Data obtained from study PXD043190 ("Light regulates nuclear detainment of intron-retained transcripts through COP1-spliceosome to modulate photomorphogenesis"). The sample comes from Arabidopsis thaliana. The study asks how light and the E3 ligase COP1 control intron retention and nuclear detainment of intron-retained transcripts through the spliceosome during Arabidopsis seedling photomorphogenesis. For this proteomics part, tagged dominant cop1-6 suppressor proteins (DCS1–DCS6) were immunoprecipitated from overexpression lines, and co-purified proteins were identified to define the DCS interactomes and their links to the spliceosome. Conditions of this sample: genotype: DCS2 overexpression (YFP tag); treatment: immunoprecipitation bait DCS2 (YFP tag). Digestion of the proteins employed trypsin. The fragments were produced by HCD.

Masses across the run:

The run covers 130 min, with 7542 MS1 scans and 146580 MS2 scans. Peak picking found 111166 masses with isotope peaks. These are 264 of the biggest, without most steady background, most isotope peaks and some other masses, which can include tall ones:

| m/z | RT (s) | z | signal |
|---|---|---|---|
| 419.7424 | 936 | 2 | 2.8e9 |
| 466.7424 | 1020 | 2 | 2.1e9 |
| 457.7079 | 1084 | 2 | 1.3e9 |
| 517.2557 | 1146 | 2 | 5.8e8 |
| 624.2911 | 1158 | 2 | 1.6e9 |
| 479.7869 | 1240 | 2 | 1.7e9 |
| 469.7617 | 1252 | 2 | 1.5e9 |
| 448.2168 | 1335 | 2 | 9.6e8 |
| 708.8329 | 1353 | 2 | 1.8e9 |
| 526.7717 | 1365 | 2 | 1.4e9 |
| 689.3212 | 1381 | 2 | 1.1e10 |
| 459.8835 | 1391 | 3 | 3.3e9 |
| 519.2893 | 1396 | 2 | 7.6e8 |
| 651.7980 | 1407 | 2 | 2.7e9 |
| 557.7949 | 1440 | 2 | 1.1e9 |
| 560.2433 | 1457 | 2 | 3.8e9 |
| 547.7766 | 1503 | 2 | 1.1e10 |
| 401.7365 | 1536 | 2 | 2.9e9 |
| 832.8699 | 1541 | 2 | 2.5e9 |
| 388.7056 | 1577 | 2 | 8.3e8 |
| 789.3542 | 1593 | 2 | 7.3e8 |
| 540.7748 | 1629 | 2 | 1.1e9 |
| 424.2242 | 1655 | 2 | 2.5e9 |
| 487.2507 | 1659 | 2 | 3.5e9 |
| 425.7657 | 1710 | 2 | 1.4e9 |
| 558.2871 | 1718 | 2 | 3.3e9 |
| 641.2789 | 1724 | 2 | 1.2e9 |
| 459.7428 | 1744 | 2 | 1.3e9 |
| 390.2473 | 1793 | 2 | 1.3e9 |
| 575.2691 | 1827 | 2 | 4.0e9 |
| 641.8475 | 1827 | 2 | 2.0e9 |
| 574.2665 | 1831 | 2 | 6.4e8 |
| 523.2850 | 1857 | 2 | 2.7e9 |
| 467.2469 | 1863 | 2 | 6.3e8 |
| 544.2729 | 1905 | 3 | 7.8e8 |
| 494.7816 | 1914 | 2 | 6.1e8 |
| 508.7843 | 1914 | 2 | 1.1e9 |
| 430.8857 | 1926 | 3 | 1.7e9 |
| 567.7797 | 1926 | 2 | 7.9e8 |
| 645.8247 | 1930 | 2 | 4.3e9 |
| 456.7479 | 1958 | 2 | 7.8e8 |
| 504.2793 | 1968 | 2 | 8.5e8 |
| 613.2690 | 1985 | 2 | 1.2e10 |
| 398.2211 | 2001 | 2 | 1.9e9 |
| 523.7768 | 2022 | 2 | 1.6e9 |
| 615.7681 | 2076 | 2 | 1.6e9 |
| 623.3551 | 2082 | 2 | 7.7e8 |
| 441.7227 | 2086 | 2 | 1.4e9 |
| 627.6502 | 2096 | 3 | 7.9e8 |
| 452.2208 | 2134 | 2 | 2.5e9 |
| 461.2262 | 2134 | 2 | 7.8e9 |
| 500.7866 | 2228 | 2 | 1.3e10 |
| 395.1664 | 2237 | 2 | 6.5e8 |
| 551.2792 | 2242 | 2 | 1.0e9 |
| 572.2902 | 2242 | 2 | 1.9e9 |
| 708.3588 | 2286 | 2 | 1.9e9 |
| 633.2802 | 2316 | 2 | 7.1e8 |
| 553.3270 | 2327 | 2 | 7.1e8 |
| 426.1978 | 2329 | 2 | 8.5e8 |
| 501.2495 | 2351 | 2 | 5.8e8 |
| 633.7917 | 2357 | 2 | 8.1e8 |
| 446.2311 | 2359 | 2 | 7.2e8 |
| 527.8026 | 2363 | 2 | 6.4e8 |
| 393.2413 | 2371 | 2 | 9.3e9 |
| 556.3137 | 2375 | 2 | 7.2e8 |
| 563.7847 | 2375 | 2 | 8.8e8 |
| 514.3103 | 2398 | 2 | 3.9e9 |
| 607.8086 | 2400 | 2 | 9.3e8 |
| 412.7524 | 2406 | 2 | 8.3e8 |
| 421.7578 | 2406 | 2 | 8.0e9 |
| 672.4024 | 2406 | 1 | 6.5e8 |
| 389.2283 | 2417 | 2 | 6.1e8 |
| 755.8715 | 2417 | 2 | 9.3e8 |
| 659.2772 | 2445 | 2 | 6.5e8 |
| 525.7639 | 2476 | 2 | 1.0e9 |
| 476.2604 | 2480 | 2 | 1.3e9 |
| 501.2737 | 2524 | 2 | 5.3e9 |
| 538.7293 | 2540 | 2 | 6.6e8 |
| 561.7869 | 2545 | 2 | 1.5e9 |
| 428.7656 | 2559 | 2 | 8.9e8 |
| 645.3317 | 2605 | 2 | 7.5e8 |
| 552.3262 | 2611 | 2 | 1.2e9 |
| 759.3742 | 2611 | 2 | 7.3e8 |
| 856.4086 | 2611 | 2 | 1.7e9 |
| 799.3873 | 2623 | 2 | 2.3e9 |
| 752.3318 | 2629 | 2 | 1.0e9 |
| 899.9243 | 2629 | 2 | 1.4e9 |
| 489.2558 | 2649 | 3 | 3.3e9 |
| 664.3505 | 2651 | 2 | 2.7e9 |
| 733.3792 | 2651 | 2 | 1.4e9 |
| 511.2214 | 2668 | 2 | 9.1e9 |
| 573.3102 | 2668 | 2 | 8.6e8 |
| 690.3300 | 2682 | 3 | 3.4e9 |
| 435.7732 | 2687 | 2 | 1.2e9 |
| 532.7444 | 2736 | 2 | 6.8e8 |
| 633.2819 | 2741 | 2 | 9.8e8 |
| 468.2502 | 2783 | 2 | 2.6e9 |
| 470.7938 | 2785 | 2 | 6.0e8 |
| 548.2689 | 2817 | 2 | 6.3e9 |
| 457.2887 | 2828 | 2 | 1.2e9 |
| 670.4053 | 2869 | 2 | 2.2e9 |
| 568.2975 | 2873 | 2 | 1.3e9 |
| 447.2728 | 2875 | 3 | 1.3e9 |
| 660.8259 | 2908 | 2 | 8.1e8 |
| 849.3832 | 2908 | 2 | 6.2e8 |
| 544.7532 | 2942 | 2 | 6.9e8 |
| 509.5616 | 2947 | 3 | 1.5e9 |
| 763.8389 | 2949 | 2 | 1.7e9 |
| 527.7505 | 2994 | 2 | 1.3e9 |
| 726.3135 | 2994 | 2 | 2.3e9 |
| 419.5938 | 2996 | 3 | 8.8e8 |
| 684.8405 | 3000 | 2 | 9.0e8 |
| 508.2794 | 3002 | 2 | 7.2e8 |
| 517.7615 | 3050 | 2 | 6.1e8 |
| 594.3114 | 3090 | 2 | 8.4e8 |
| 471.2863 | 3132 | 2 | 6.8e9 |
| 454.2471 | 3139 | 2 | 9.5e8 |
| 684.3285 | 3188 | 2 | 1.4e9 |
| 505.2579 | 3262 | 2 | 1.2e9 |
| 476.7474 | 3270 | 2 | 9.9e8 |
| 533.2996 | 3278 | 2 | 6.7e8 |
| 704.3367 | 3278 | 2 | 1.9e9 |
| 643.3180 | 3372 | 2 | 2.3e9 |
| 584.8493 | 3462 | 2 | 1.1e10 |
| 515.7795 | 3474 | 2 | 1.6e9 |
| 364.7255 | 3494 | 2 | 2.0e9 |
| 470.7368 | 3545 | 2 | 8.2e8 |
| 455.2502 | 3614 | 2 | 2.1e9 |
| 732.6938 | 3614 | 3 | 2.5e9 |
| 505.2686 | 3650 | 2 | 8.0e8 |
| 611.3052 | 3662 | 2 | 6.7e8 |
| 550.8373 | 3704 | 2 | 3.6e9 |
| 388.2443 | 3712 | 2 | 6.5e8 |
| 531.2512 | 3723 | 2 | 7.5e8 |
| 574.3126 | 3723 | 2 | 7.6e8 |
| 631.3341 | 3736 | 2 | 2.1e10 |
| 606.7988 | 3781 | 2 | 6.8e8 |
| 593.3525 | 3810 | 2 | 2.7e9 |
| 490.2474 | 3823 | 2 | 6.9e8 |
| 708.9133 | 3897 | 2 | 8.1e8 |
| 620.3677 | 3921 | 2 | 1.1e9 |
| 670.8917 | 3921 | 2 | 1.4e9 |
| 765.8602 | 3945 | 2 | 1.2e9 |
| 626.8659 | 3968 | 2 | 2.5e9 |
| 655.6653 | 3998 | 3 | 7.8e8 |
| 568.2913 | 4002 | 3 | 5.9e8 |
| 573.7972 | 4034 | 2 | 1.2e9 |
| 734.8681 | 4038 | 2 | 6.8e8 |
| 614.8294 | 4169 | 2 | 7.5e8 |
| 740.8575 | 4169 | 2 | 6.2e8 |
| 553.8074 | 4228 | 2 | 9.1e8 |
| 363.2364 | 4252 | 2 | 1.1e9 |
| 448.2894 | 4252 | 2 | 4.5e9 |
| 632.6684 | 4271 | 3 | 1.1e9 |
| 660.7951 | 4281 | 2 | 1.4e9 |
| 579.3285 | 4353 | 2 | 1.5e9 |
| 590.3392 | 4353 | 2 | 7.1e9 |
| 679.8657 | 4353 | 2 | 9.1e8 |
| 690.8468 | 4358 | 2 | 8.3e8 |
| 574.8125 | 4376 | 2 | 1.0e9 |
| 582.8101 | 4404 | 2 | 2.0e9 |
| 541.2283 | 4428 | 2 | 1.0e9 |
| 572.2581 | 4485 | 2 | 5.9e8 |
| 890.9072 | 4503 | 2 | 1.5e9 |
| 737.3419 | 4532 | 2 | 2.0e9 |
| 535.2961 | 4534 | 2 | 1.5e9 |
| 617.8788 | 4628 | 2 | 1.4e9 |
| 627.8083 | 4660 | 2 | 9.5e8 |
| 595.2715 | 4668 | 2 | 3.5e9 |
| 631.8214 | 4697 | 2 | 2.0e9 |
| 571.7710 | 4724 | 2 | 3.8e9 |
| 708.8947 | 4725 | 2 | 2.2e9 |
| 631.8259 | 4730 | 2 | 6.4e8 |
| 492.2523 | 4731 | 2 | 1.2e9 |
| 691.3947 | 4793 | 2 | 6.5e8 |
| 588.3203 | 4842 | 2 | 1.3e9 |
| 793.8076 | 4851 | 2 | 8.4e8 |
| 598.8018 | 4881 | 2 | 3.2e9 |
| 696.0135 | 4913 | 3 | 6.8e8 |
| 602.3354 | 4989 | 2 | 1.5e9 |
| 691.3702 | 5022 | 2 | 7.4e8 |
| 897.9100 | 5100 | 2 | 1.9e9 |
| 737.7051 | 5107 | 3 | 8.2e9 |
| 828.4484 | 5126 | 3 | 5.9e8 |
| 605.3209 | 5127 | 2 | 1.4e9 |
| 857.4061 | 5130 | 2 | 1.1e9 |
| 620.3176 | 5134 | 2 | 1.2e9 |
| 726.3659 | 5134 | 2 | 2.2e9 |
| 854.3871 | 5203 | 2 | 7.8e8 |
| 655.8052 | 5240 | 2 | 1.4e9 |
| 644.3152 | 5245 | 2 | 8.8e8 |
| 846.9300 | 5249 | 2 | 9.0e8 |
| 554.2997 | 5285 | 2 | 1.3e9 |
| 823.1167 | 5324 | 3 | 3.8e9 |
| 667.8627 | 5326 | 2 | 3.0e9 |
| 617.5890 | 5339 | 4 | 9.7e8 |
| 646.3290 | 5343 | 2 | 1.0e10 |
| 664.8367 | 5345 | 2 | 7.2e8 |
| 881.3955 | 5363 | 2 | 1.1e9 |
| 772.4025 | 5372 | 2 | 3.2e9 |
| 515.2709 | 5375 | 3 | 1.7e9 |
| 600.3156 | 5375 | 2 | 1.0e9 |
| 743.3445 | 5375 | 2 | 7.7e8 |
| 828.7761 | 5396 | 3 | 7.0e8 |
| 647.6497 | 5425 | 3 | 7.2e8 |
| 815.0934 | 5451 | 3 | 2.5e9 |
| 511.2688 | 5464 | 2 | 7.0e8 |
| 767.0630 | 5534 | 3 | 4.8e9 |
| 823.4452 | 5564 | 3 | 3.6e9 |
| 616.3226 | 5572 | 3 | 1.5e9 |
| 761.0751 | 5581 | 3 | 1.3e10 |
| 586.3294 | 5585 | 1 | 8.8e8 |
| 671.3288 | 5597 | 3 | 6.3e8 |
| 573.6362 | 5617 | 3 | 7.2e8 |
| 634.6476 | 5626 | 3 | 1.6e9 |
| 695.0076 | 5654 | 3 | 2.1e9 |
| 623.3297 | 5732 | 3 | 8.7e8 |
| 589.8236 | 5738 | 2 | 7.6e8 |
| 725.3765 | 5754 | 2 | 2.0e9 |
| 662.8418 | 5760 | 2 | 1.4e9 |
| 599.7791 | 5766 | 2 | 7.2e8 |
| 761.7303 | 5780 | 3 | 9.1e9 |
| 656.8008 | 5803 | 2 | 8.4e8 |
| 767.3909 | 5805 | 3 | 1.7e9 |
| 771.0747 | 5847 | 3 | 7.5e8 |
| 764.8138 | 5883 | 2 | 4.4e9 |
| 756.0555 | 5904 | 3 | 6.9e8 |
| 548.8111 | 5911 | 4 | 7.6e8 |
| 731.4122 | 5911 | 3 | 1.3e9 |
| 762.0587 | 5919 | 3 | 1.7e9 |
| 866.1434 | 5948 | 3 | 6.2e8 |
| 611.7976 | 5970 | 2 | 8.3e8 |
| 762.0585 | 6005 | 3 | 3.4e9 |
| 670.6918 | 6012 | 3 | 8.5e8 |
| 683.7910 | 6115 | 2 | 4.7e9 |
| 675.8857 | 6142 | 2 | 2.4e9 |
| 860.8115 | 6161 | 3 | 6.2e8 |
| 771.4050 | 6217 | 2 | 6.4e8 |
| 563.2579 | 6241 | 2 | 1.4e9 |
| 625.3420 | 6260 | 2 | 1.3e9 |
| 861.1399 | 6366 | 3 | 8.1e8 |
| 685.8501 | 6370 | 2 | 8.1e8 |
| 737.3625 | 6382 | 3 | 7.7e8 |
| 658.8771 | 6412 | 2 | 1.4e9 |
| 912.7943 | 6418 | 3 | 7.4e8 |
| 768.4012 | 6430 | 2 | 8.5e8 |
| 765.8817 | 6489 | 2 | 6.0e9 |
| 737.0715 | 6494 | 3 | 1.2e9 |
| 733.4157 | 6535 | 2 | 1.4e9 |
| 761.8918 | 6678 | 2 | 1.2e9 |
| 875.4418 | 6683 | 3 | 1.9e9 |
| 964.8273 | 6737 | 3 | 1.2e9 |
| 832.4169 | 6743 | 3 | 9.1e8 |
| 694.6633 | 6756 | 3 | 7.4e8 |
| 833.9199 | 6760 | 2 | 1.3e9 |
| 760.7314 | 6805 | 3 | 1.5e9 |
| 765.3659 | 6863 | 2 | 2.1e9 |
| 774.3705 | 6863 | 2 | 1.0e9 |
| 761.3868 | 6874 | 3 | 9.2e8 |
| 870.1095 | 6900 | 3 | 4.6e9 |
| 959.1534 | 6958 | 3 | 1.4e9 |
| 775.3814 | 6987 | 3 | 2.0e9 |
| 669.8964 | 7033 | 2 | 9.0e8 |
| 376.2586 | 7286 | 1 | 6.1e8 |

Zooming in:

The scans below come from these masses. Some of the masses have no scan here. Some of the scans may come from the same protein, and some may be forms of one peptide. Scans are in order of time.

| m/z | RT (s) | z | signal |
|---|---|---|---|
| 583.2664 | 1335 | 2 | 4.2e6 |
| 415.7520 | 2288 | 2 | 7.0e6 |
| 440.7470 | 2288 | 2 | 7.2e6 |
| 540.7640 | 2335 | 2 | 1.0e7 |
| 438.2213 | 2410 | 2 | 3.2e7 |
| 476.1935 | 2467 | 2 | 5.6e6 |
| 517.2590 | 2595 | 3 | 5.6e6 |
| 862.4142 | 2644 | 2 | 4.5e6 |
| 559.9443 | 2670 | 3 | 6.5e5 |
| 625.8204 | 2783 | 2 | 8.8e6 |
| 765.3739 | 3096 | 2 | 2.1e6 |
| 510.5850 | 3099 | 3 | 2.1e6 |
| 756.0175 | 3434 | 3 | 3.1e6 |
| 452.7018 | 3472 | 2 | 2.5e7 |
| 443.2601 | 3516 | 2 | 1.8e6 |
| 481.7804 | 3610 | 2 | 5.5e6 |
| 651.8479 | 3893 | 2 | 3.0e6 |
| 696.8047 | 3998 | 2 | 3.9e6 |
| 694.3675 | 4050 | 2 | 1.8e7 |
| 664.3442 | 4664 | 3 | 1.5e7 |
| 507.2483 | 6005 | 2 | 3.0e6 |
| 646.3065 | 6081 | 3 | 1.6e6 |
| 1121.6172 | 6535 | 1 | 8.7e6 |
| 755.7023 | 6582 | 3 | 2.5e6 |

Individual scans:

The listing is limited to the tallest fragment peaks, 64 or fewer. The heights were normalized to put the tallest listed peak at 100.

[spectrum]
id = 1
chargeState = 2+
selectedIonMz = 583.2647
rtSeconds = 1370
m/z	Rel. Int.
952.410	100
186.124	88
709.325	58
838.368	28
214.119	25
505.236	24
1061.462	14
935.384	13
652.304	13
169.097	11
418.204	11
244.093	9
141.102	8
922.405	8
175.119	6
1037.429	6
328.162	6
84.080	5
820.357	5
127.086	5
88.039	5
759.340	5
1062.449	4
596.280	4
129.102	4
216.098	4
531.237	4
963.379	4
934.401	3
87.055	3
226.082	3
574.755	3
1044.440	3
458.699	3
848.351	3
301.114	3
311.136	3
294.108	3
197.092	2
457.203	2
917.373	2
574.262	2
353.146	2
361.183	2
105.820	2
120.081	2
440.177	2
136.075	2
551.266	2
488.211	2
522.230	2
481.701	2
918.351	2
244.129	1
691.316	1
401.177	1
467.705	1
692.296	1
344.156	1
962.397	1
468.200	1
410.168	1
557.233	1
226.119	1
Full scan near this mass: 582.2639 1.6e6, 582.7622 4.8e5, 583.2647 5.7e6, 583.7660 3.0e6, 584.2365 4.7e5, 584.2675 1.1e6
What each peak is: {"175.119": "y1", "361.183": "y3", "418.204": "y4", "505.236": "y5", "652.304": "y6", "709.325": "y7", "838.368": "y8", "952.410": "y9", "214.119": "b2", "328.162": "b3", "457.203": "b4", "344.156": "y3-NH3", "401.177": "y4-NH3", "488.211": "y5-NH3", "691.316": "y7-H2O", "692.296": "y7-NH3", "820.357": "y8-H2O", "934.401": "y9-H2O", "935.384": "y9-NH3", "467.705": "y9-H2O++", "468.200": "y9-NH3++", "197.092": "b2-NH3", "311.136": "b3-NH3", "440.177": "b4-NH3", "87.055": "a1", "186.124": "a2", "574.262": "prec-H2O++", "574.755": "prec-NH3++", "216.098": "int NE-CO", "226.082": "int NE-H2O", "244.093": "int NE", "301.114": "int NEG", "120.081": "Imm-F"}
Top candidate: NVNEGFSGGER (0.99)
From: ABC transporter I family member 6, chloroplastic (ABCI6, Q9CAF5)

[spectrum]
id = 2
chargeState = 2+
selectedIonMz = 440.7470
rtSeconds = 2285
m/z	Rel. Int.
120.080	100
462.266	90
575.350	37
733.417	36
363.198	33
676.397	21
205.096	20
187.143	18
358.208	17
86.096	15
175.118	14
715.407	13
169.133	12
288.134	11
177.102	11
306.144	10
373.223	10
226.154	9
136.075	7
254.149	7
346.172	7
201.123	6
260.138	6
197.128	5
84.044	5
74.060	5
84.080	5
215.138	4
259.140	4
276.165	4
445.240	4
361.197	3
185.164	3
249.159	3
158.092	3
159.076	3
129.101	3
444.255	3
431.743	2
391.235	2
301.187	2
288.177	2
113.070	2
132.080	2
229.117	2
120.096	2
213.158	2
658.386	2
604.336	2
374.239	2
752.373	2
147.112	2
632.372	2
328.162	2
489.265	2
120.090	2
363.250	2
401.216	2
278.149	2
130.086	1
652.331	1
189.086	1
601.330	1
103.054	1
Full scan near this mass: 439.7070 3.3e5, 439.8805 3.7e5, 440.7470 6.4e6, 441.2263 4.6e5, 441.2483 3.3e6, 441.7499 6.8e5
What each peak is: {"175.118": "y1", "276.165": "y2", "363.198": "y3", "462.266": "y4", "575.350": "y5", "288.177": "y5++", "676.397": "y6", "733.417": "y7", "205.096": "b2", "306.144": "b3", "158.092": "y1-NH3", "259.140": "y2-NH3", "346.172": "y3-NH3", "444.255": "y4-H2O", "445.240": "y4-NH3", "658.386": "y6-H2O", "715.407": "y7-H2O", "358.208": "y7-H2O++", "288.134": "b3-H2O", "401.216": "b4-H2O", "177.102": "a2", "278.149": "a3", "431.743": "prec-H2O++", "159.076": "int GT", "185.164": "int IV-CO", "187.143": "int TI-CO", "189.086": "int ST", "197.128": "int TI-H2O", "213.158": "int IV", "215.138": "int TI", "74.060": "Imm-T", "86.096": "Imm-L/I", "120.080": "Imm-F"}
Top candidate: FGTIVSTR (0.99)
From: Pyruvate dehydrogenase E1 component subunit alpha (AT9943_LOCUS7, A0A7G2DRX4)

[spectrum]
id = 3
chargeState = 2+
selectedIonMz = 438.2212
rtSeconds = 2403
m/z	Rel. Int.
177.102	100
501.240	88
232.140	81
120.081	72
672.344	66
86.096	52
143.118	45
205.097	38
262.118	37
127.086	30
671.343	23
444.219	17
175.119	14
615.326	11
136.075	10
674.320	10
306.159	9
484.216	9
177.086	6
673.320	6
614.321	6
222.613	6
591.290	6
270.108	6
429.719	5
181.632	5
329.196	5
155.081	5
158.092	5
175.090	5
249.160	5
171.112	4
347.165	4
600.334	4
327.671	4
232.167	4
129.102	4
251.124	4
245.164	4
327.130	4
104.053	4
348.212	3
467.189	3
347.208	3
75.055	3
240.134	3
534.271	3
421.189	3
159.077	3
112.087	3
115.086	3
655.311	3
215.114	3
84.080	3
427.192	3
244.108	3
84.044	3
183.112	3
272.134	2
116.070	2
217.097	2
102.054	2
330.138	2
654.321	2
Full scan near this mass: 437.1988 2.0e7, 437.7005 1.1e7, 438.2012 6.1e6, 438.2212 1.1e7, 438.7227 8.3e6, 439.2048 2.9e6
What each peak is: {"175.119": "y1", "232.140": "y2", "347.165": "y3", "444.219": "y4", "222.613": "y4++", "501.240": "y5", "251.124": "y5++", "614.321": "y6", "671.343": "y7", "205.097": "b2", "262.118": "b3", "158.092": "y1-NH3", "215.114": "y2-NH3", "330.138": "y3-NH3", "427.192": "y4-NH3", "484.216": "y5-NH3", "654.321": "y7-NH3", "244.108": "b3-H2O", "177.102": "a2", "127.086": "int GP-CO", "143.118": "int GI-CO", "155.081": "int GP", "171.112": "int GI", "270.108": "int GPD", "327.130": "int GPDG", "86.096": "Imm-L/I", "112.087": "Imm-R-NH3", "120.081": "Imm-F"}
Top candidate: GFGIGPDGR (0.99)
From: Pyruvate dehydrogenase E1 component subunit alpha (AT9943_LOCUS7, A0A7G2DRX4)

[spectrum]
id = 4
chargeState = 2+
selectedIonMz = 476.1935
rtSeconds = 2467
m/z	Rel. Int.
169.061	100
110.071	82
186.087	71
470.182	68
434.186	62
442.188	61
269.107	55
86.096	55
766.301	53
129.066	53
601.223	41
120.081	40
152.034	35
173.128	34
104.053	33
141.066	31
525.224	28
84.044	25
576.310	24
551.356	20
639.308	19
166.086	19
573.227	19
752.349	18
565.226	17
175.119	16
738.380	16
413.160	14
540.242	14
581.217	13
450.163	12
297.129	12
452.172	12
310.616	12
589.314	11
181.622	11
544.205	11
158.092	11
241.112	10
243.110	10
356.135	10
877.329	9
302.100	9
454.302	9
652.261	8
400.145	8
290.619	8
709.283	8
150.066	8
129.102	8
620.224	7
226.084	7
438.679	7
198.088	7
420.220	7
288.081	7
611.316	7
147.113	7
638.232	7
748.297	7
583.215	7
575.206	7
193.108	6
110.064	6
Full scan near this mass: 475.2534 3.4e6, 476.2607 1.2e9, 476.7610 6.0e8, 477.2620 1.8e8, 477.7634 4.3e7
What each peak is: {"166.086": "y1", "297.129": "y2", "434.186": "y3", "565.226": "y4", "652.261": "y5", "709.283": "y6", "766.301": "y7", "186.087": "b2", "243.110": "b3", "748.297": "y7-H2O", "877.329": "y8-NH3", "438.679": "y8-H2O++", "169.061": "b2-NH3", "226.084": "b3-NH3", "638.232": "b7-NH3", "158.092": "a2", "400.145": "int MHM", "413.160": "int GSMH", "84.044": "Imm-Q-NH3", "104.053": "Imm-M", "110.071": "Imm-H", "120.081": "Imm-F"}
Top candidate: GQGGSMHMF (0.99)
From: Pyruvate dehydrogenase E1 component subunit alpha (AT9943_LOCUS7, A0A7G2DRX4)

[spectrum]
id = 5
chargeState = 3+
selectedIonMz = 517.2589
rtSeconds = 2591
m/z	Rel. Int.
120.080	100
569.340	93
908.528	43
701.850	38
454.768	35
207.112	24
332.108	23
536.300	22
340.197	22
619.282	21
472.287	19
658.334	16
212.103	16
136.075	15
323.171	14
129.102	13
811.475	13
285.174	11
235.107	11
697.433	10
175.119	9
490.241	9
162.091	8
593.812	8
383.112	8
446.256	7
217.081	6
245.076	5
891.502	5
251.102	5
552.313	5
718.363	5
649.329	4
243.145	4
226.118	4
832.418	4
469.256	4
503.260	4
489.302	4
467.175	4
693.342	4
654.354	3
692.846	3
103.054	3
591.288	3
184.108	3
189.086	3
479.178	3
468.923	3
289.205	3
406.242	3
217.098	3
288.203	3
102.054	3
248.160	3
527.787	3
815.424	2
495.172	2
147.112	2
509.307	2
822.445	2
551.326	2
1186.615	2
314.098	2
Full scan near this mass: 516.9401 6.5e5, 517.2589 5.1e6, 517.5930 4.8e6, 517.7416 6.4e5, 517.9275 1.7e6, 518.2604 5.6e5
What each peak is: {"175.119": "y1", "472.287": "y4", "569.340": "y5", "285.174": "y5++", "697.433": "y6", "811.475": "y7", "406.242": "y7++", "908.528": "y8", "454.768": "y8++", "536.300": "y9++", "1186.615": "y10", "593.812": "y10++", "658.334": "y11++", "701.850": "y12++", "235.107": "b2", "479.178": "b4", "551.326": "y5-H2O", "552.313": "y5-NH3", "891.502": "y8-NH3", "446.256": "y8-NH3++", "527.787": "y9-NH3++", "649.329": "y11-H2O++", "692.846": "y12-H2O++", "693.342": "y12-NH3++", "217.098": "b2-H2O", "207.112": "a2", "184.108": "int PN-CO", "189.086": "int SE-CO", "212.103": "int PN", "217.081": "int SE", "243.145": "int NK", "245.076": "int ED", "314.098": "int SED-H2O", "332.108": "int SED", "340.197": "int PNK", "495.172": "int SEDY", "503.260": "int YPNK", "102.054": "Imm-E", "120.080": "Imm-F", "136.075": "Imm-Y"}
Top candidate: FSEDYPNKPPTVR (0.99)
From: Ubiquitin-conjugating enzyme E2 2 (UBC2, P42745) (or a close relative)

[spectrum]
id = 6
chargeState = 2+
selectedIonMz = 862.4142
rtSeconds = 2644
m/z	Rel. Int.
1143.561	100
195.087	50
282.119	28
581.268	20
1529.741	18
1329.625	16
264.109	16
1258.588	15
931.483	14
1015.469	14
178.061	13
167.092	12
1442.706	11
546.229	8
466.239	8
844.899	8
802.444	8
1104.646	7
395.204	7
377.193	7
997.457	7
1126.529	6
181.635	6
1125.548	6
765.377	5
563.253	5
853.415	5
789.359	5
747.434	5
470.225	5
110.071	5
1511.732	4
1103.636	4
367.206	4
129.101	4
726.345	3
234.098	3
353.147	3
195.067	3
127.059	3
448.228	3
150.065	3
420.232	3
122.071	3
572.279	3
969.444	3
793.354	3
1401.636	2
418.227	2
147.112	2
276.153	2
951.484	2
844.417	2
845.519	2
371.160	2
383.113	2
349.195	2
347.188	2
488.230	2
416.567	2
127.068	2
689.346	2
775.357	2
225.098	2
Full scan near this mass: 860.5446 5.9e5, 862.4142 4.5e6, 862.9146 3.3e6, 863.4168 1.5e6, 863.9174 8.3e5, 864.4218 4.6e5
What each peak is: {"147.112": "y1", "276.153": "y2", "347.188": "y3", "418.227": "y4", "689.346": "y6", "802.444": "y7", "931.483": "y8", "1143.561": "y10", "572.279": "y10++", "1258.588": "y11", "1329.625": "y12", "1442.706": "y13", "1529.741": "y14", "765.377": "y14++", "195.087": "b2", "282.119": "b3", "395.204": "b4", "466.239": "b5", "581.268": "b6", "793.354": "b8", "789.359": "b15++", "129.101": "y1-H2O", "1125.548": "y10-H2O", "1126.529": "y10-NH3", "1511.732": "y14-H2O", "264.109": "b3-H2O", "377.193": "b4-H2O", "448.228": "b5-H2O", "563.253": "b6-H2O", "167.092": "a2", "367.206": "a4", "853.415": "prec-H2O++", "225.098": "int HS", "726.345": "int PDELRD", "110.071": "Imm-H"}
Top candidate: GHSLADPDELRDAAEK (0.99)
From: Pyruvate dehydrogenase E1 component subunit alpha (AT9943_LOCUS7, A0A7G2DRX4)

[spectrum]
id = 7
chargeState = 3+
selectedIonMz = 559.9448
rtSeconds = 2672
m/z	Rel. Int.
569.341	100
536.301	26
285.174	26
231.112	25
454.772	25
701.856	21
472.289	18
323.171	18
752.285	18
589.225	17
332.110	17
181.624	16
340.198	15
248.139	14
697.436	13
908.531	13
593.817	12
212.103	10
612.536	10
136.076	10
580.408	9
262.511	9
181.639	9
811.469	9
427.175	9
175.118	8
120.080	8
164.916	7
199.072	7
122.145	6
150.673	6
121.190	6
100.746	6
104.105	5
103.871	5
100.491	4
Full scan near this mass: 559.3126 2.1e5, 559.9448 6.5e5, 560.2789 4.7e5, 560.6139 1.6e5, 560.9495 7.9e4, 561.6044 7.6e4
Compared with scan 5, the neutral mass is about 128.06 Da heavier. Recurring here: that scan's y5++, y6, y7, y8, y8++, y9++, y10++ and y12++.
What each peak is: {"175.118": "y1", "472.289": "y4", "569.341": "y5", "285.174": "y5++", "697.436": "y6", "811.469": "y7", "908.531": "y8", "454.772": "y8++", "536.301": "y9++", "593.817": "y10++", "701.856": "y12++", "589.225": "b5-H2O", "752.285": "b6-H2O", "248.139": "a2", "212.103": "int PN", "332.110": "int SED", "340.198": "int PNK", "120.080": "Imm-F", "136.076": "Imm-Y"}
Top candidate: QFSEDYPNKPPTVR (0.99)
From: Ubiquitin-conjugating enzyme E2 2 (UBC2, P42745) (or a close relative)

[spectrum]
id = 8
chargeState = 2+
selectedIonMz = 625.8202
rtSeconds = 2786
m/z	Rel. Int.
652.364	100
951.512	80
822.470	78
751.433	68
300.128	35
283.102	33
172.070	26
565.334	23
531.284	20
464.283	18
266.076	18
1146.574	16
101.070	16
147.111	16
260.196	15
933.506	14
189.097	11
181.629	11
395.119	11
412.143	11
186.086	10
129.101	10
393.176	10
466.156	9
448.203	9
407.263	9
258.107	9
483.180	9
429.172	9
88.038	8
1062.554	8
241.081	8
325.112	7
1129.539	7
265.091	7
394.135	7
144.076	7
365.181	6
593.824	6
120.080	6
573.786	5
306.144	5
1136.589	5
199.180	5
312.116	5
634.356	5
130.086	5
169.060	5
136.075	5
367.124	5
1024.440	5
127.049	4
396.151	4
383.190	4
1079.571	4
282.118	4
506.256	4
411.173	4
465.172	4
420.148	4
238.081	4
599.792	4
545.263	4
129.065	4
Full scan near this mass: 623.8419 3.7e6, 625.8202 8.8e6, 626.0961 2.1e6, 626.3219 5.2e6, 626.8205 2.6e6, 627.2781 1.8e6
What each peak is: {"147.111": "y1", "260.196": "y2", "407.263": "y3", "464.283": "y4", "565.334": "y5", "652.364": "y6", "751.433": "y7", "822.470": "y8", "951.512": "y9", "1079.571": "y10", "1136.589": "y11", "172.070": "b2", "300.128": "b3", "429.172": "b4", "129.101": "y1-H2O", "130.086": "y1-NH3", "634.356": "y6-H2O", "933.506": "y9-H2O", "531.284": "y10-H2O++", "282.118": "b3-H2O", "283.102": "b3-NH3", "412.143": "b4-NH3", "483.180": "b5-NH3", "144.076": "a2", "186.086": "int GQ", "258.107": "int QE", "306.144": "int TGF", "393.176": "int STGF", "101.070": "Imm-Q", "120.080": "Imm-F"}
Top candidate: NGQEAVSTGFIK (0.99)
From: Pyruvate dehydrogenase E1 component subunit alpha (AT9943_LOCUS7, A0A7G2DRX4)

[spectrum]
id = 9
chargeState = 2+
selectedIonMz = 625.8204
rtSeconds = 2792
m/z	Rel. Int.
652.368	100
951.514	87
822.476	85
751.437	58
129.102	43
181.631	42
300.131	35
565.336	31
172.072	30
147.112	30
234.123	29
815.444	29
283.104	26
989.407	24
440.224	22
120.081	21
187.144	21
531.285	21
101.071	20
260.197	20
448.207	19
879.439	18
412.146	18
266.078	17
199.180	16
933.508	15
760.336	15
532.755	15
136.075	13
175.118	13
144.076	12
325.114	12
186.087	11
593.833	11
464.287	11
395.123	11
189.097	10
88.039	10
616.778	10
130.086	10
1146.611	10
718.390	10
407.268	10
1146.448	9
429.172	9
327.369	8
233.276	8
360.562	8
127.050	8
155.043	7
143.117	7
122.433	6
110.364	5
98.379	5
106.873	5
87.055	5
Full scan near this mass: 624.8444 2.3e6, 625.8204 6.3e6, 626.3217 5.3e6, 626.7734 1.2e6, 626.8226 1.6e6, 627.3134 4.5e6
Same precursor as scan 8 and at about the same time. Shared peaks include scan 8's y2, y3, y4, y5, y6, y7, y8 and y9.
What each peak is: {"147.112": "y1", "260.197": "y2", "407.268": "y3", "464.287": "y4", "565.336": "y5", "652.368": "y6", "751.437": "y7", "822.476": "y8", "951.514": "y9", "172.072": "b2", "300.131": "b3", "429.172": "b4", "129.102": "y1-H2O", "130.086": "y1-NH3", "933.508": "y9-H2O", "531.285": "y10-H2O++", "155.043": "b2-NH3", "283.104": "b3-NH3", "412.146": "b4-NH3", "87.055": "a1", "144.076": "a2", "186.087": "int GQ", "101.071": "Imm-Q", "120.081": "Imm-F"}
Top candidate: NGQEAVSTGFIK (0.99)
From: Pyruvate dehydrogenase E1 component subunit alpha (AT9943_LOCUS7, A0A7G2DRX4)

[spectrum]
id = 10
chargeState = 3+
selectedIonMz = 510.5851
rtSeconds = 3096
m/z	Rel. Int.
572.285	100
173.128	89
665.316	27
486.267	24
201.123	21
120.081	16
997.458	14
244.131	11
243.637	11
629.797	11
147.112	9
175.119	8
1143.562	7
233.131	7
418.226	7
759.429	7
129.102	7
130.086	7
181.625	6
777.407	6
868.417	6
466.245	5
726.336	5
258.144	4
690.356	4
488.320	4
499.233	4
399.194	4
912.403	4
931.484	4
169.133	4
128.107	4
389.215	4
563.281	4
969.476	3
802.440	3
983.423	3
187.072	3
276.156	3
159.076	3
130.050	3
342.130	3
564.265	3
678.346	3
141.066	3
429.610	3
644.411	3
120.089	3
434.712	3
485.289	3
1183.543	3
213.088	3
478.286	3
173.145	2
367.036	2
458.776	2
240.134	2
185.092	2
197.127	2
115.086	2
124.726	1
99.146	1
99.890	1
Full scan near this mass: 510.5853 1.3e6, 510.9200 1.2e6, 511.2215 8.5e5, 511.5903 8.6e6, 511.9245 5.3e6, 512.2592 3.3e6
Against scan 6, the neutral mass is about 194.08 Da lighter. Recurring here: scan 6's y1, y2, y4, y7, y8, y10 and y10++. Moved by the same mass: that scan's b4 to 201.123 (b2 here).
What each peak is: {"147.112": "y1", "276.156": "y2", "418.226": "y4", "802.440": "y7", "931.484": "y8", "466.245": "y8++", "1143.562": "y10", "572.285": "y10++", "629.797": "y11++", "665.316": "y12++", "201.123": "b2", "129.102": "y1-H2O", "130.086": "y1-NH3", "258.144": "y2-H2O", "563.281": "y10-H2O++", "173.128": "a2", "159.076": "int AD-CO", "185.092": "int DP-CO", "187.072": "int AD", "213.088": "int DP", "342.130": "int PDE", "726.336": "int PDELRD"}
Top candidate: SLADPDELRDAAEK (0.99)
From: Pyruvate dehydrogenase E1 component subunit alpha (AT9943_LOCUS7, A0A7G2DRX4)

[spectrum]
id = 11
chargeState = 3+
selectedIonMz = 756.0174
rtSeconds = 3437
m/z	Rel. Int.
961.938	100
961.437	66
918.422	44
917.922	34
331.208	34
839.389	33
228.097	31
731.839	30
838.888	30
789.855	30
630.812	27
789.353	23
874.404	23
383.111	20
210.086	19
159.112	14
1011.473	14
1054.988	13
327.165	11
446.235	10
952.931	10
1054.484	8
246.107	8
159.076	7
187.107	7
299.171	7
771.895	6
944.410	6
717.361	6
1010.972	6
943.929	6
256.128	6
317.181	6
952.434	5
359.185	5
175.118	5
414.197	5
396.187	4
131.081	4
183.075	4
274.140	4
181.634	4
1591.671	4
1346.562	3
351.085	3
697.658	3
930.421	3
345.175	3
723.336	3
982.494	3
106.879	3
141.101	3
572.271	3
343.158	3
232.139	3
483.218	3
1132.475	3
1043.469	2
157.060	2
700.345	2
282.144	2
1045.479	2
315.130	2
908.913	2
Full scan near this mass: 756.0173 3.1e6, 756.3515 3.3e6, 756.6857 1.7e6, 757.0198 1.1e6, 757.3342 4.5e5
What each peak is: {"175.118": "y1", "232.139": "y2", "331.208": "y3", "446.235": "y4", "717.361": "y6", "359.185": "y6++", "961.437": "y8", "630.812": "y11++", "731.839": "y13++", "789.353": "y14++", "838.888": "y15++", "874.404": "y16++", "917.922": "y17++", "1010.972": "y19++", "1054.484": "y20++", "159.076": "b2", "246.107": "b3", "345.175": "b4", "944.410": "y8-NH3", "1043.469": "y9-NH3", "908.913": "y17-H2O++", "952.434": "y18-H2O++", "952.931": "y18-NH3++", "1045.479": "y20-H2O++", "228.097": "b3-H2O", "327.165": "b4-H2O", "414.197": "b5-H2O", "572.271": "b7-H2O", "131.081": "a2", "317.181": "a4", "159.112": "int SV-CO", "187.107": "int SV", "256.128": "int SSV-H2O", "274.140": "int SSV", "789.855": "y14++ iso1", "839.389": "y15++ iso1", "918.422": "y17++ iso1", "1011.473": "y19++ iso1", "1054.988": "y20++ iso1"}
Top candidate: ASSVSSAVDSDSLVEDRDDVGR (0.99)
From: ABC transporter I family member 6, chloroplastic (ABCI6, Q9CAF5)

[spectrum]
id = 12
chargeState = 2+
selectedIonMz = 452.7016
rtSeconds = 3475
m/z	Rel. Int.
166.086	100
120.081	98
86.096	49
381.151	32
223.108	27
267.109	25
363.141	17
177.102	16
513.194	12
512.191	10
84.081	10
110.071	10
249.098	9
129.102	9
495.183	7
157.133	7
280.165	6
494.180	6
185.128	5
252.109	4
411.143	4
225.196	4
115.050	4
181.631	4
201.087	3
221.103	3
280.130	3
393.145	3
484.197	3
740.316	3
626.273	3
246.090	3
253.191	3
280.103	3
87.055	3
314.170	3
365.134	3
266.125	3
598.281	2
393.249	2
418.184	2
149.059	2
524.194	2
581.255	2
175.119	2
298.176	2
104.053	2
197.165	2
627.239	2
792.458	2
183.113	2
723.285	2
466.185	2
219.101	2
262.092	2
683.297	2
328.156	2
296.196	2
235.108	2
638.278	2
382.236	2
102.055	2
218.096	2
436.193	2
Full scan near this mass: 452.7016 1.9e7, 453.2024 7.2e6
What each peak is: {"166.086": "y1", "223.108": "y2", "280.130": "y3", "267.109": "b2", "381.151": "b3", "512.191": "b4", "249.098": "b2-H2O", "363.141": "b3-H2O", "494.180": "b4-H2O", "102.055": "a1", "484.197": "a4", "115.050": "int GG", "218.096": "int NM-CO", "246.090": "int NM", "252.109": "int HN", "86.096": "Imm-L/I", "87.055": "Imm-N", "104.053": "Imm-M", "110.071": "Imm-H", "120.081": "Imm-F"}
Top candidate: EHNMLGGF (0.99)
From: Pyruvate dehydrogenase E1 component subunit alpha (AT9943_LOCUS7, A0A7G2DRX4)

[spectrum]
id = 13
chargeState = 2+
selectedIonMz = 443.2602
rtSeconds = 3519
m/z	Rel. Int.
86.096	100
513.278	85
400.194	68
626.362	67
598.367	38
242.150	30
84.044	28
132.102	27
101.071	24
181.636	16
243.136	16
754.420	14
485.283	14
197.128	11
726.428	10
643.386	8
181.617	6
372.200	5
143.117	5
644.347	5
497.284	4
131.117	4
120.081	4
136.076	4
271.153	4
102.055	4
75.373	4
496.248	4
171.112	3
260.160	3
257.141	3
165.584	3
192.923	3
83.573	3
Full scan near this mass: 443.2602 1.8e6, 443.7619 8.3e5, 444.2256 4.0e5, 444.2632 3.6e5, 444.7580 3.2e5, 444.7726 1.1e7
What each peak is: {"132.102": "y1", "260.160": "y2", "271.153": "b2", "400.194": "b3", "513.278": "b4", "257.141": "b4++", "626.362": "b5", "754.420": "b6", "242.150": "y2-H2O", "243.136": "y2-NH3", "496.248": "b4-NH3", "372.200": "a3", "485.283": "a4", "598.367": "a5", "726.428": "a6", "84.044": "Imm-E-H2O", "86.096": "Imm-L/I", "101.071": "Imm-Q", "102.055": "Imm-E"}
Top candidate: RNEILQL (0.95)
From: ABC transporter I family member 6, chloroplastic (ABCI6, Q9CAF5) (or a close relative)

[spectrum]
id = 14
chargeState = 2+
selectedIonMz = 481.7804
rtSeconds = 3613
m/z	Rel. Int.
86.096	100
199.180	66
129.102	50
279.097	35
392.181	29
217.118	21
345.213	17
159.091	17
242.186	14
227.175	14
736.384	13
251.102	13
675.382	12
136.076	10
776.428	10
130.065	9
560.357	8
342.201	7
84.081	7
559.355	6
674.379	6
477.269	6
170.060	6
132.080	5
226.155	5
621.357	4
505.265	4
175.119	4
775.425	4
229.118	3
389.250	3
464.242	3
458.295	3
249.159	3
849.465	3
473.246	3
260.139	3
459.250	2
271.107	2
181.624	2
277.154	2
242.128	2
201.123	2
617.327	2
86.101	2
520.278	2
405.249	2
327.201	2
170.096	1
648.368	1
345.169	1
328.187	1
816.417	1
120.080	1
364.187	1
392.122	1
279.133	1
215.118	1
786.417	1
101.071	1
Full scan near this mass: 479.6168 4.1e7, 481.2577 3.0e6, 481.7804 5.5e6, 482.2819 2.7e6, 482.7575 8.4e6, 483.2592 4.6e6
What each peak is: {"217.118": "y2", "345.213": "y3", "458.295": "y4", "621.357": "y5", "736.384": "y6", "849.465": "y7", "227.175": "b2", "342.201": "b3", "505.265": "b4", "327.201": "y3-H2O", "328.187": "y3-NH3", "199.180": "a2", "477.269": "a4", "201.123": "int LD-CO", "226.155": "int KP", "229.118": "int LD", "242.186": "int IK", "249.159": "int YI-CO", "251.102": "int DY-CO", "277.154": "int YI", "279.097": "int DY", "392.181": "int LDY", "405.249": "int YIK", "520.278": "int DYIK", "84.081": "Imm-K-NH3", "86.096": "Imm-L/I", "136.076": "Imm-Y"}
Top candidate: LLDYIKPT (0.99)
From: ABC transporter I family member 6, chloroplastic (ABCI6, Q9CAF5)

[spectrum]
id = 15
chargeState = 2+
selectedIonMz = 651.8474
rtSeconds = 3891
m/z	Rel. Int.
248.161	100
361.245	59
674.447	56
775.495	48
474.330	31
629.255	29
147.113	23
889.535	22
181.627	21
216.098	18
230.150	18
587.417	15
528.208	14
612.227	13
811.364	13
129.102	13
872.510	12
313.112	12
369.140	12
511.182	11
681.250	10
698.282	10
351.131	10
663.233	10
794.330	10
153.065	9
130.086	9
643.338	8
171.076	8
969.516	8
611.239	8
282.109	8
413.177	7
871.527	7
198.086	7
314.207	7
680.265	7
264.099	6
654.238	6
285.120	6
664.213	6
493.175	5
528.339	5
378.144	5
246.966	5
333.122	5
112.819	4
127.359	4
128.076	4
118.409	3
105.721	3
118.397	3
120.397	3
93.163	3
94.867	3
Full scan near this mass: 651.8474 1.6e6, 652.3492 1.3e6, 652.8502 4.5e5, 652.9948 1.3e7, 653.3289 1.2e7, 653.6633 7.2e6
What each peak is: {"147.113": "y1", "248.161": "y2", "361.245": "y3", "474.330": "y4", "587.417": "y5", "674.447": "y6", "775.495": "y7", "889.535": "y8", "528.208": "b5", "629.255": "b6", "129.102": "y1-H2O", "130.086": "y1-NH3", "230.150": "y2-H2O", "871.527": "y8-H2O", "872.510": "y8-NH3", "282.109": "b3-H2O", "511.182": "b5-NH3", "611.239": "b6-H2O", "612.227": "b6-NH3", "698.282": "b7-H2O", "811.364": "b8-H2O", "171.076": "a2", "643.338": "prec-NH3++", "198.086": "int TN-H2O", "216.098": "int TN", "314.207": "int SLL"}
Top candidate: [Gln->pyro-Glu]-QSTNNTSLLITK (0.99)
From: Pyruvate dehydrogenase E1 component subunit alpha (AT9943_LOCUS7, A0A7G2DRX4)

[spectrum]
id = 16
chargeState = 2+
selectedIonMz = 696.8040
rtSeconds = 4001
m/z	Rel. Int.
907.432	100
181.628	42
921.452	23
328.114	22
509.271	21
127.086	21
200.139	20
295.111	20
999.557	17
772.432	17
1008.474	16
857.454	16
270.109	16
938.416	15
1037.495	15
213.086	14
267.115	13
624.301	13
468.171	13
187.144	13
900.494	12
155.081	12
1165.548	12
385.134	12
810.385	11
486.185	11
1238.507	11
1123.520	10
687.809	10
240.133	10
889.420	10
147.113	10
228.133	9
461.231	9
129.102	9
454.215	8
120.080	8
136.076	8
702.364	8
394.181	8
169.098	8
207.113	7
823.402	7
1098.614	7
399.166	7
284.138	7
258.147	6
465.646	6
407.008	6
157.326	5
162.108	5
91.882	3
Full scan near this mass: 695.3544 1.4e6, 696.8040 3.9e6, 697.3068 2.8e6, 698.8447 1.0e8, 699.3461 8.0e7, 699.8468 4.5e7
What each peak is: {"147.113": "y1", "509.271": "y5", "624.301": "y6", "810.385": "y7", "907.432": "y8", "454.215": "y8++", "1008.474": "y9", "1123.520": "y10", "155.081": "b2", "270.109": "b3", "385.134": "b4", "486.185": "b5", "129.102": "y1-H2O", "889.420": "y8-H2O", "468.171": "b5-H2O", "127.086": "a2", "687.809": "prec-H2O++", "213.086": "int PD", "284.138": "int PW", "328.114": "int PDD", "399.166": "int PWD", "120.080": "Imm-F"}
Top candidate: GPDDTPWDGGTFK (0.99)
From: Ubiquitin-conjugating enzyme E2 2 (UBC2, P42745) (or a close relative)

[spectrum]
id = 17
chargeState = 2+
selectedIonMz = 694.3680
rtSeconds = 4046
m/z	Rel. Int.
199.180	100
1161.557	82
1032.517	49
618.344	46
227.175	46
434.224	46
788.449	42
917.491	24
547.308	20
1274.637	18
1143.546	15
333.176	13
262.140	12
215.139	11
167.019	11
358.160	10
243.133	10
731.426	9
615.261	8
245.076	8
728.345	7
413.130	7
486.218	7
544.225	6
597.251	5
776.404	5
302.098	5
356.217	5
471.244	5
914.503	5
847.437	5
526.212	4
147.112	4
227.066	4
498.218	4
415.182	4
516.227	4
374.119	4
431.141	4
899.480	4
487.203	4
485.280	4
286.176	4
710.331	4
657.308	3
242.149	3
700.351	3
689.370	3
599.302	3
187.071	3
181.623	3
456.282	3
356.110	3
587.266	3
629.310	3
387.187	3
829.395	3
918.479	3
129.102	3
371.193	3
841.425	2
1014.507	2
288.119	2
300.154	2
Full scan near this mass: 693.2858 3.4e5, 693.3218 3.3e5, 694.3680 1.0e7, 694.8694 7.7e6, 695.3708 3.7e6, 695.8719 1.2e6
What each peak is: {"147.112": "y1", "262.140": "y2", "333.176": "y3", "434.224": "y4", "547.308": "y5", "618.344": "y6", "731.426": "y7", "788.449": "y8", "917.491": "y9", "1032.517": "y10", "1161.557": "y11", "1274.637": "y12", "227.175": "b2", "356.217": "b3", "471.244": "b4", "657.308": "b6", "841.425": "b8", "129.102": "y1-H2O", "899.480": "y9-H2O", "1014.507": "y10-H2O", "1143.546": "y11-H2O", "629.310": "y12-NH3++", "199.180": "a2", "187.071": "int EG", "215.139": "int IT", "227.066": "int ED-H2O", "242.149": "int GIA", "243.133": "int LE", "245.076": "int ED", "286.176": "int AIT", "288.119": "int TAD", "300.154": "int EGI", "302.098": "int DEG", "356.110": "int EDE-H2O", "358.160": "int LED", "371.193": "int EGIA", "374.119": "int EDE", "415.182": "int DEGI", "431.141": "int EDEG", "487.203": "int LEDE"}
Top candidate: ILEDEGIAITADK (0.99)
From: Pyruvate dehydrogenase E1 component subunit alpha (AT9943_LOCUS7, A0A7G2DRX4) (or a close relative)

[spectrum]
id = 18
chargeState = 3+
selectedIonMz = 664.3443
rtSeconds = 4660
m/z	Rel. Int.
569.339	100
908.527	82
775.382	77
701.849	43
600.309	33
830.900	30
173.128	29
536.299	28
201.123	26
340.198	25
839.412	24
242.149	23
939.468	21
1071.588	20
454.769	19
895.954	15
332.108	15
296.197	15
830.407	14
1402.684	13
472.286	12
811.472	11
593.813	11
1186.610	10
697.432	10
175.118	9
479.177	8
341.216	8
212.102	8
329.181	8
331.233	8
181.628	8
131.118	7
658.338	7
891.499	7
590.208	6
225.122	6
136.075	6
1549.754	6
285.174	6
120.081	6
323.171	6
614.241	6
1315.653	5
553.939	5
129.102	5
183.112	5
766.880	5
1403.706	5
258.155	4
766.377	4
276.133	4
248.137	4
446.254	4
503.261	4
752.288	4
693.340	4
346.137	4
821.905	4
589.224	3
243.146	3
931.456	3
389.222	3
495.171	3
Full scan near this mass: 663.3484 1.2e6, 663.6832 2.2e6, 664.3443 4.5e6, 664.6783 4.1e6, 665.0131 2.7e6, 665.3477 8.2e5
Against scan 7, the neutral mass is about 313.20 Da heavier. Recurring here: scan 7's y5++, y6, y7, y8, y8++, y9++, y10++ and y12++.
What each peak is: {"175.118": "y1", "472.286": "y4", "569.339": "y5", "285.174": "y5++", "697.432": "y6", "811.472": "y7", "908.527": "y8", "454.769": "y8++", "1071.588": "y9", "536.299": "y9++", "1186.610": "y10", "593.813": "y10++", "1315.653": "y11", "658.338": "y11++", "1402.684": "y12", "701.849": "y12++", "1549.754": "y13", "775.382": "y13++", "839.412": "y14++", "895.954": "y15++", "939.468": "y16++", "201.123": "b2", "891.499": "y8-NH3", "446.254": "y8-NH3++", "693.340": "y12-NH3++", "766.377": "y13-H2O++", "830.407": "y14-H2O++", "830.900": "y14-NH3++", "183.112": "b2-H2O", "296.197": "b3-H2O", "173.128": "a2", "212.102": "int PN", "242.149": "int LQ", "243.146": "int NK", "248.137": "int QF-CO", "276.133": "int QF", "329.181": "int SLQ", "332.108": "int SED", "340.198": "int PNK", "479.177": "int FSED", "495.171": "int SEDY", "503.261": "int YPNK", "120.081": "Imm-F", "136.075": "Imm-Y", "766.880": "y13-H2O++ iso1"}
Top candidate: LSLQFSEDYPNKPPTVR (0.99)
From: Ubiquitin-conjugating enzyme E2 2 (UBC2, P42745) (or a close relative)

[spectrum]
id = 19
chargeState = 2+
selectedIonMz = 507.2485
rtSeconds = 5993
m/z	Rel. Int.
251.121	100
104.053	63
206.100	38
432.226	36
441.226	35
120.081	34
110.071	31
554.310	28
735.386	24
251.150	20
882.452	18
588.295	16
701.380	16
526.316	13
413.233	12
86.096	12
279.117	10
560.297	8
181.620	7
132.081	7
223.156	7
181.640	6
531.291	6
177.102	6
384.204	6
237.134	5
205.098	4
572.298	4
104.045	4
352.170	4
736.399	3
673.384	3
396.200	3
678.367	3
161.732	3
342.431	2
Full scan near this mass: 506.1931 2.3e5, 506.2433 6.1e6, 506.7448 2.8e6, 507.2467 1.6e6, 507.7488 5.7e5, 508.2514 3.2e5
What each peak is: {"432.226": "y3", "531.291": "y4", "678.367": "y5", "735.386": "y6", "882.452": "y7", "279.117": "b2", "251.121": "a2", "177.102": "int FG-CO", "205.098": "int FG", "223.156": "int HL-CO", "237.134": "int VH", "251.150": "int HL", "352.170": "int FGF", "384.204": "int FVH", "441.226": "int GFVH", "86.096": "Imm-L/I", "104.053": "Imm-M", "110.071": "Imm-H", "120.081": "Imm-F"}
Top candidate: MFGFVHLY (0.99)
From: Pyruvate dehydrogenase E1 component subunit alpha (AT9943_LOCUS7, A0A7G2DRX4)

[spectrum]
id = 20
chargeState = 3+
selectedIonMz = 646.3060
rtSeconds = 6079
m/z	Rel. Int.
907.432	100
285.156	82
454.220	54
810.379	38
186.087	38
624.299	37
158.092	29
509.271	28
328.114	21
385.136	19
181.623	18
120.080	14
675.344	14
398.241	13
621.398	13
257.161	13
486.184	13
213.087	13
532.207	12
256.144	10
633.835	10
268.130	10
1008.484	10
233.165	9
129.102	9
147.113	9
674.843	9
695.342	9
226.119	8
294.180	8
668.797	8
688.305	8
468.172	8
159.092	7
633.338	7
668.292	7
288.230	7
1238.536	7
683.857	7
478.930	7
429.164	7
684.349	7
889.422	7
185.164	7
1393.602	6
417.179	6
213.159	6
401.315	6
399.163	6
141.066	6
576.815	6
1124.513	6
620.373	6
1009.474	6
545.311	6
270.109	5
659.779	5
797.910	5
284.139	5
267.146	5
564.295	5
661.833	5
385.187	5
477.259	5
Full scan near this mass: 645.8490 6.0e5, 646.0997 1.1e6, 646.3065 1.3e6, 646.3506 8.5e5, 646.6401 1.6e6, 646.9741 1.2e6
Relative to scan 16, the neutral mass is about 544.30 Da heavier. Shared peaks include that scan's y1, y5, y6, y7, y8, y8++ and y9.
What each peak is: {"147.113": "y1", "294.180": "y2", "509.271": "y5", "624.299": "y6", "810.379": "y7", "907.432": "y8", "454.220": "y8++", "1008.484": "y9", "1238.536": "y11", "668.292": "y12++", "186.087": "b2", "285.156": "b3", "398.241": "b4", "545.311": "b5", "129.102": "y1-H2O", "889.422": "y8-H2O", "659.779": "y12-NH3++", "267.146": "b3-H2O", "268.130": "b3-NH3", "158.092": "a2", "257.161": "a3", "185.164": "int VI-CO", "213.087": "int PD", "213.159": "int VI", "256.144": "int PW-CO", "270.109": "int GPD", "284.139": "int PW", "328.114": "int PDD", "385.136": "int GPDD", "385.187": "int TPW", "399.163": "int PWD", "417.179": "int FGPD", "429.164": "int PDDT", "120.080": "Imm-F", "159.092": "Imm-W", "668.797": "y12++ iso1"}
Top candidate: NAVIFGPDDTPWDGGTFK (0.99)
From: Ubiquitin-conjugating enzyme E2 2 (UBC2, P42745) (or a close relative)

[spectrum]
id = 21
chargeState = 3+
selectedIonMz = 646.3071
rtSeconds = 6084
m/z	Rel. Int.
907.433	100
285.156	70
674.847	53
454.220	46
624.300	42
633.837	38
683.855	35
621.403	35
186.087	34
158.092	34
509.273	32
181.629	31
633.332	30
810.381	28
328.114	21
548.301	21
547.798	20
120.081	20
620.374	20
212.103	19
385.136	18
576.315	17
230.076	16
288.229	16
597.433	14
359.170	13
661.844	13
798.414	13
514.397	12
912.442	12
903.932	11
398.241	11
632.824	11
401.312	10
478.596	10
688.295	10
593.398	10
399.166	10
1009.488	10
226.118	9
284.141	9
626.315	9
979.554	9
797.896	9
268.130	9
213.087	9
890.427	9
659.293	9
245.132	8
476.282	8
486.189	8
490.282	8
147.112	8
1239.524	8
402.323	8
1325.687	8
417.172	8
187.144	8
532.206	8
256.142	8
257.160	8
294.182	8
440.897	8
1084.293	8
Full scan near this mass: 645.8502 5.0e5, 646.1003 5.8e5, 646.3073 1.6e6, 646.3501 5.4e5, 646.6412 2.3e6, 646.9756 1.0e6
Same precursor as scan 20 and at about the same time. The peaks in common include scan 20's b4, y1, y2, y5, y6, y7, y8 and y8++.
What each peak is: {"147.112": "y1", "294.182": "y2", "509.273": "y5", "624.300": "y6", "810.381": "y7", "907.433": "y8", "454.220": "y8++", "186.087": "b2", "285.156": "b3", "398.241": "b4", "659.293": "y12-H2O++", "688.295": "y13-NH3++", "268.130": "b3-NH3", "158.092": "a2", "257.160": "a3", "230.076": "int DGG", "328.114": "int PDD", "385.136": "int GPDD", "399.166": "int PWD", "120.081": "Imm-F"}
Top candidate: NAVIFGPDDTPWDGGTFK (0.99)
From: Ubiquitin-conjugating enzyme E2 2 (UBC2, P42745) (or a close relative)

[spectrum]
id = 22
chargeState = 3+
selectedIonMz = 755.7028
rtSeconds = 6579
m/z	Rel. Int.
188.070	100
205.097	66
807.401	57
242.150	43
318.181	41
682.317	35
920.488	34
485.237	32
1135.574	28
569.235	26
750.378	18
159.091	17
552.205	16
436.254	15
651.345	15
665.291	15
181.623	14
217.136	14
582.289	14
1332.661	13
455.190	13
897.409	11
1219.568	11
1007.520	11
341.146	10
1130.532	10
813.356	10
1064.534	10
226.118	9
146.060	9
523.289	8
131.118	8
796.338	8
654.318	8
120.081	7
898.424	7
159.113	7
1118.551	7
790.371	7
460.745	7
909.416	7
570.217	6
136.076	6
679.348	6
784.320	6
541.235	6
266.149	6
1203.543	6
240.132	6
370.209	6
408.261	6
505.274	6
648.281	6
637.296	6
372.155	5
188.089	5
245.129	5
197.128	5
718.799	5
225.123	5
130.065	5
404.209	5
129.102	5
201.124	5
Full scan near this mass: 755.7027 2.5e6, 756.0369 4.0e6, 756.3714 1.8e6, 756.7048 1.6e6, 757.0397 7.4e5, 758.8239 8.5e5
What each peak is: {"205.097": "y1", "318.181": "y2", "1130.532": "y9", "242.150": "b2", "370.209": "b3", "485.237": "b4", "582.289": "b5", "679.348": "b6", "750.378": "b7", "807.401": "b8", "920.488": "b9", "1007.520": "b10", "1064.534": "b11", "1135.574": "b12", "225.123": "b2-NH3", "790.371": "b8-NH3", "1118.551": "b12-NH3", "651.345": "a6", "201.124": "int IS", "226.118": "int PQ", "266.149": "int PPA", "341.146": "int QDP", "436.254": "int PPAGI", "455.190": "int PQDN", "523.289": "int PPAGIS", "569.235": "int PQDNN", "682.317": "int PQDNNI", "159.091": "Imm-W"}
Top candidate: LQQDPPAGISGAPQDNNIMLW (0.99)
From: Ubiquitin-conjugating enzyme E2 2 (UBC2, P42745) (or a close relative)

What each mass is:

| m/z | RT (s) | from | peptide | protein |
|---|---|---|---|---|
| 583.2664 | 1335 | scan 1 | NVNEGFSGGER | ABCI6 |
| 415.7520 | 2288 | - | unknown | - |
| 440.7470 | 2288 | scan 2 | FGTIVSTR | Pyruvate dehydrogenase E1 component subunit alpha (A0A7G2DRX4) |
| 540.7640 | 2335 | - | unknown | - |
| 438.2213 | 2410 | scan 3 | GFGIGPDGR | Pyruvate dehydrogenase E1 component subunit alpha (A0A7G2DRX4) |
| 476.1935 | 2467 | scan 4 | GQGGSMHMF | Pyruvate dehydrogenase E1 component subunit alpha (A0A7G2DRX4) |
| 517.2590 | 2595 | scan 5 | FSEDYPNKPPTVR | UBC2 (or a close relative) |
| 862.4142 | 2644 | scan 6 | GHSLADPDELRDAAEK | Pyruvate dehydrogenase E1 component subunit alpha (A0A7G2DRX4) |
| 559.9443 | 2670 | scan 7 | QFSEDYPNKPPTVR | UBC2 (or a close relative) |
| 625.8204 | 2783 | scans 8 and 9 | NGQEAVSTGFIK | Pyruvate dehydrogenase E1 component subunit alpha (A0A7G2DRX4) |
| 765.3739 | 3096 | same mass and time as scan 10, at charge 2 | SLADPDELRDAAEK | Pyruvate dehydrogenase E1 component subunit alpha (A0A7G2DRX4) |
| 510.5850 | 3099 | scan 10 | SLADPDELRDAAEK | Pyruvate dehydrogenase E1 component subunit alpha (A0A7G2DRX4) |
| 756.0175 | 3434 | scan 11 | ASSVSSAVDSDSLVEDRDDVGR | ABCI6 |
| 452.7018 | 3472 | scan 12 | EHNMLGGF | Pyruvate dehydrogenase E1 component subunit alpha (A0A7G2DRX4) |
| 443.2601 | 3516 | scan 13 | RNEILQL | ABCI6 (or a close relative) |
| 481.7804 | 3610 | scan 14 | LLDYIKPT | ABCI6 |
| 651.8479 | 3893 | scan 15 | [Gln->pyro-Glu]-QSTNNTSLLITK | Pyruvate dehydrogenase E1 component subunit alpha (A0A7G2DRX4) |
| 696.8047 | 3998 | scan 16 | GPDDTPWDGGTFK | UBC2 (or a close relative) |
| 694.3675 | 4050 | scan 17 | ILEDEGIAITADK | Pyruvate dehydrogenase E1 component subunit alpha (A0A7G2DRX4) (or a close relative) |
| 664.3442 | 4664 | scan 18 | LSLQFSEDYPNKPPTVR | UBC2 (or a close relative) |
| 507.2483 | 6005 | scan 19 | MFGFVHLY | Pyruvate dehydrogenase E1 component subunit alpha (A0A7G2DRX4) |
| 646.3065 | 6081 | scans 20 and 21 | NAVIFGPDDTPWDGGTFK | UBC2 (or a close relative) |
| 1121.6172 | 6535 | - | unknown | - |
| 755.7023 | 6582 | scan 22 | LQQDPPAGISGAPQDNNIMLW | UBC2 (or a close relative) |

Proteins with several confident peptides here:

- Scans 1, 11, 13 and 14: 4 peptides of ABC transporter I family member 6, chloroplastic (ABCI6, Q9CAF5). These scans cover residues 67-88, 233-243, 245-251 and 299-306 of its 338 residues. 1 of the peptides could also come from a close relative.
- Scans 2, 3, 4, 6, 8, 9, 10, 12, 15, 17 and 19: 10 peptides of Pyruvate dehydrogenase E1 component subunit alpha (AT9943_LOCUS7, A0A7G2DRX4). These scans cover residues 15-27, 180-191, 220-239, 281-289, 292-299, 434-449, 515-523 and 777-784 of its 835 residues. 1 of the peptides could also come from a close relative.
- Scans 5, 7, 16, 18, 20, 21 and 22: 6 peptides of Ubiquitin-conjugating enzyme E2 2 (UBC2, P42745). These scans cover residues 16-71 of its 152 residues. Each could also come from a close relative.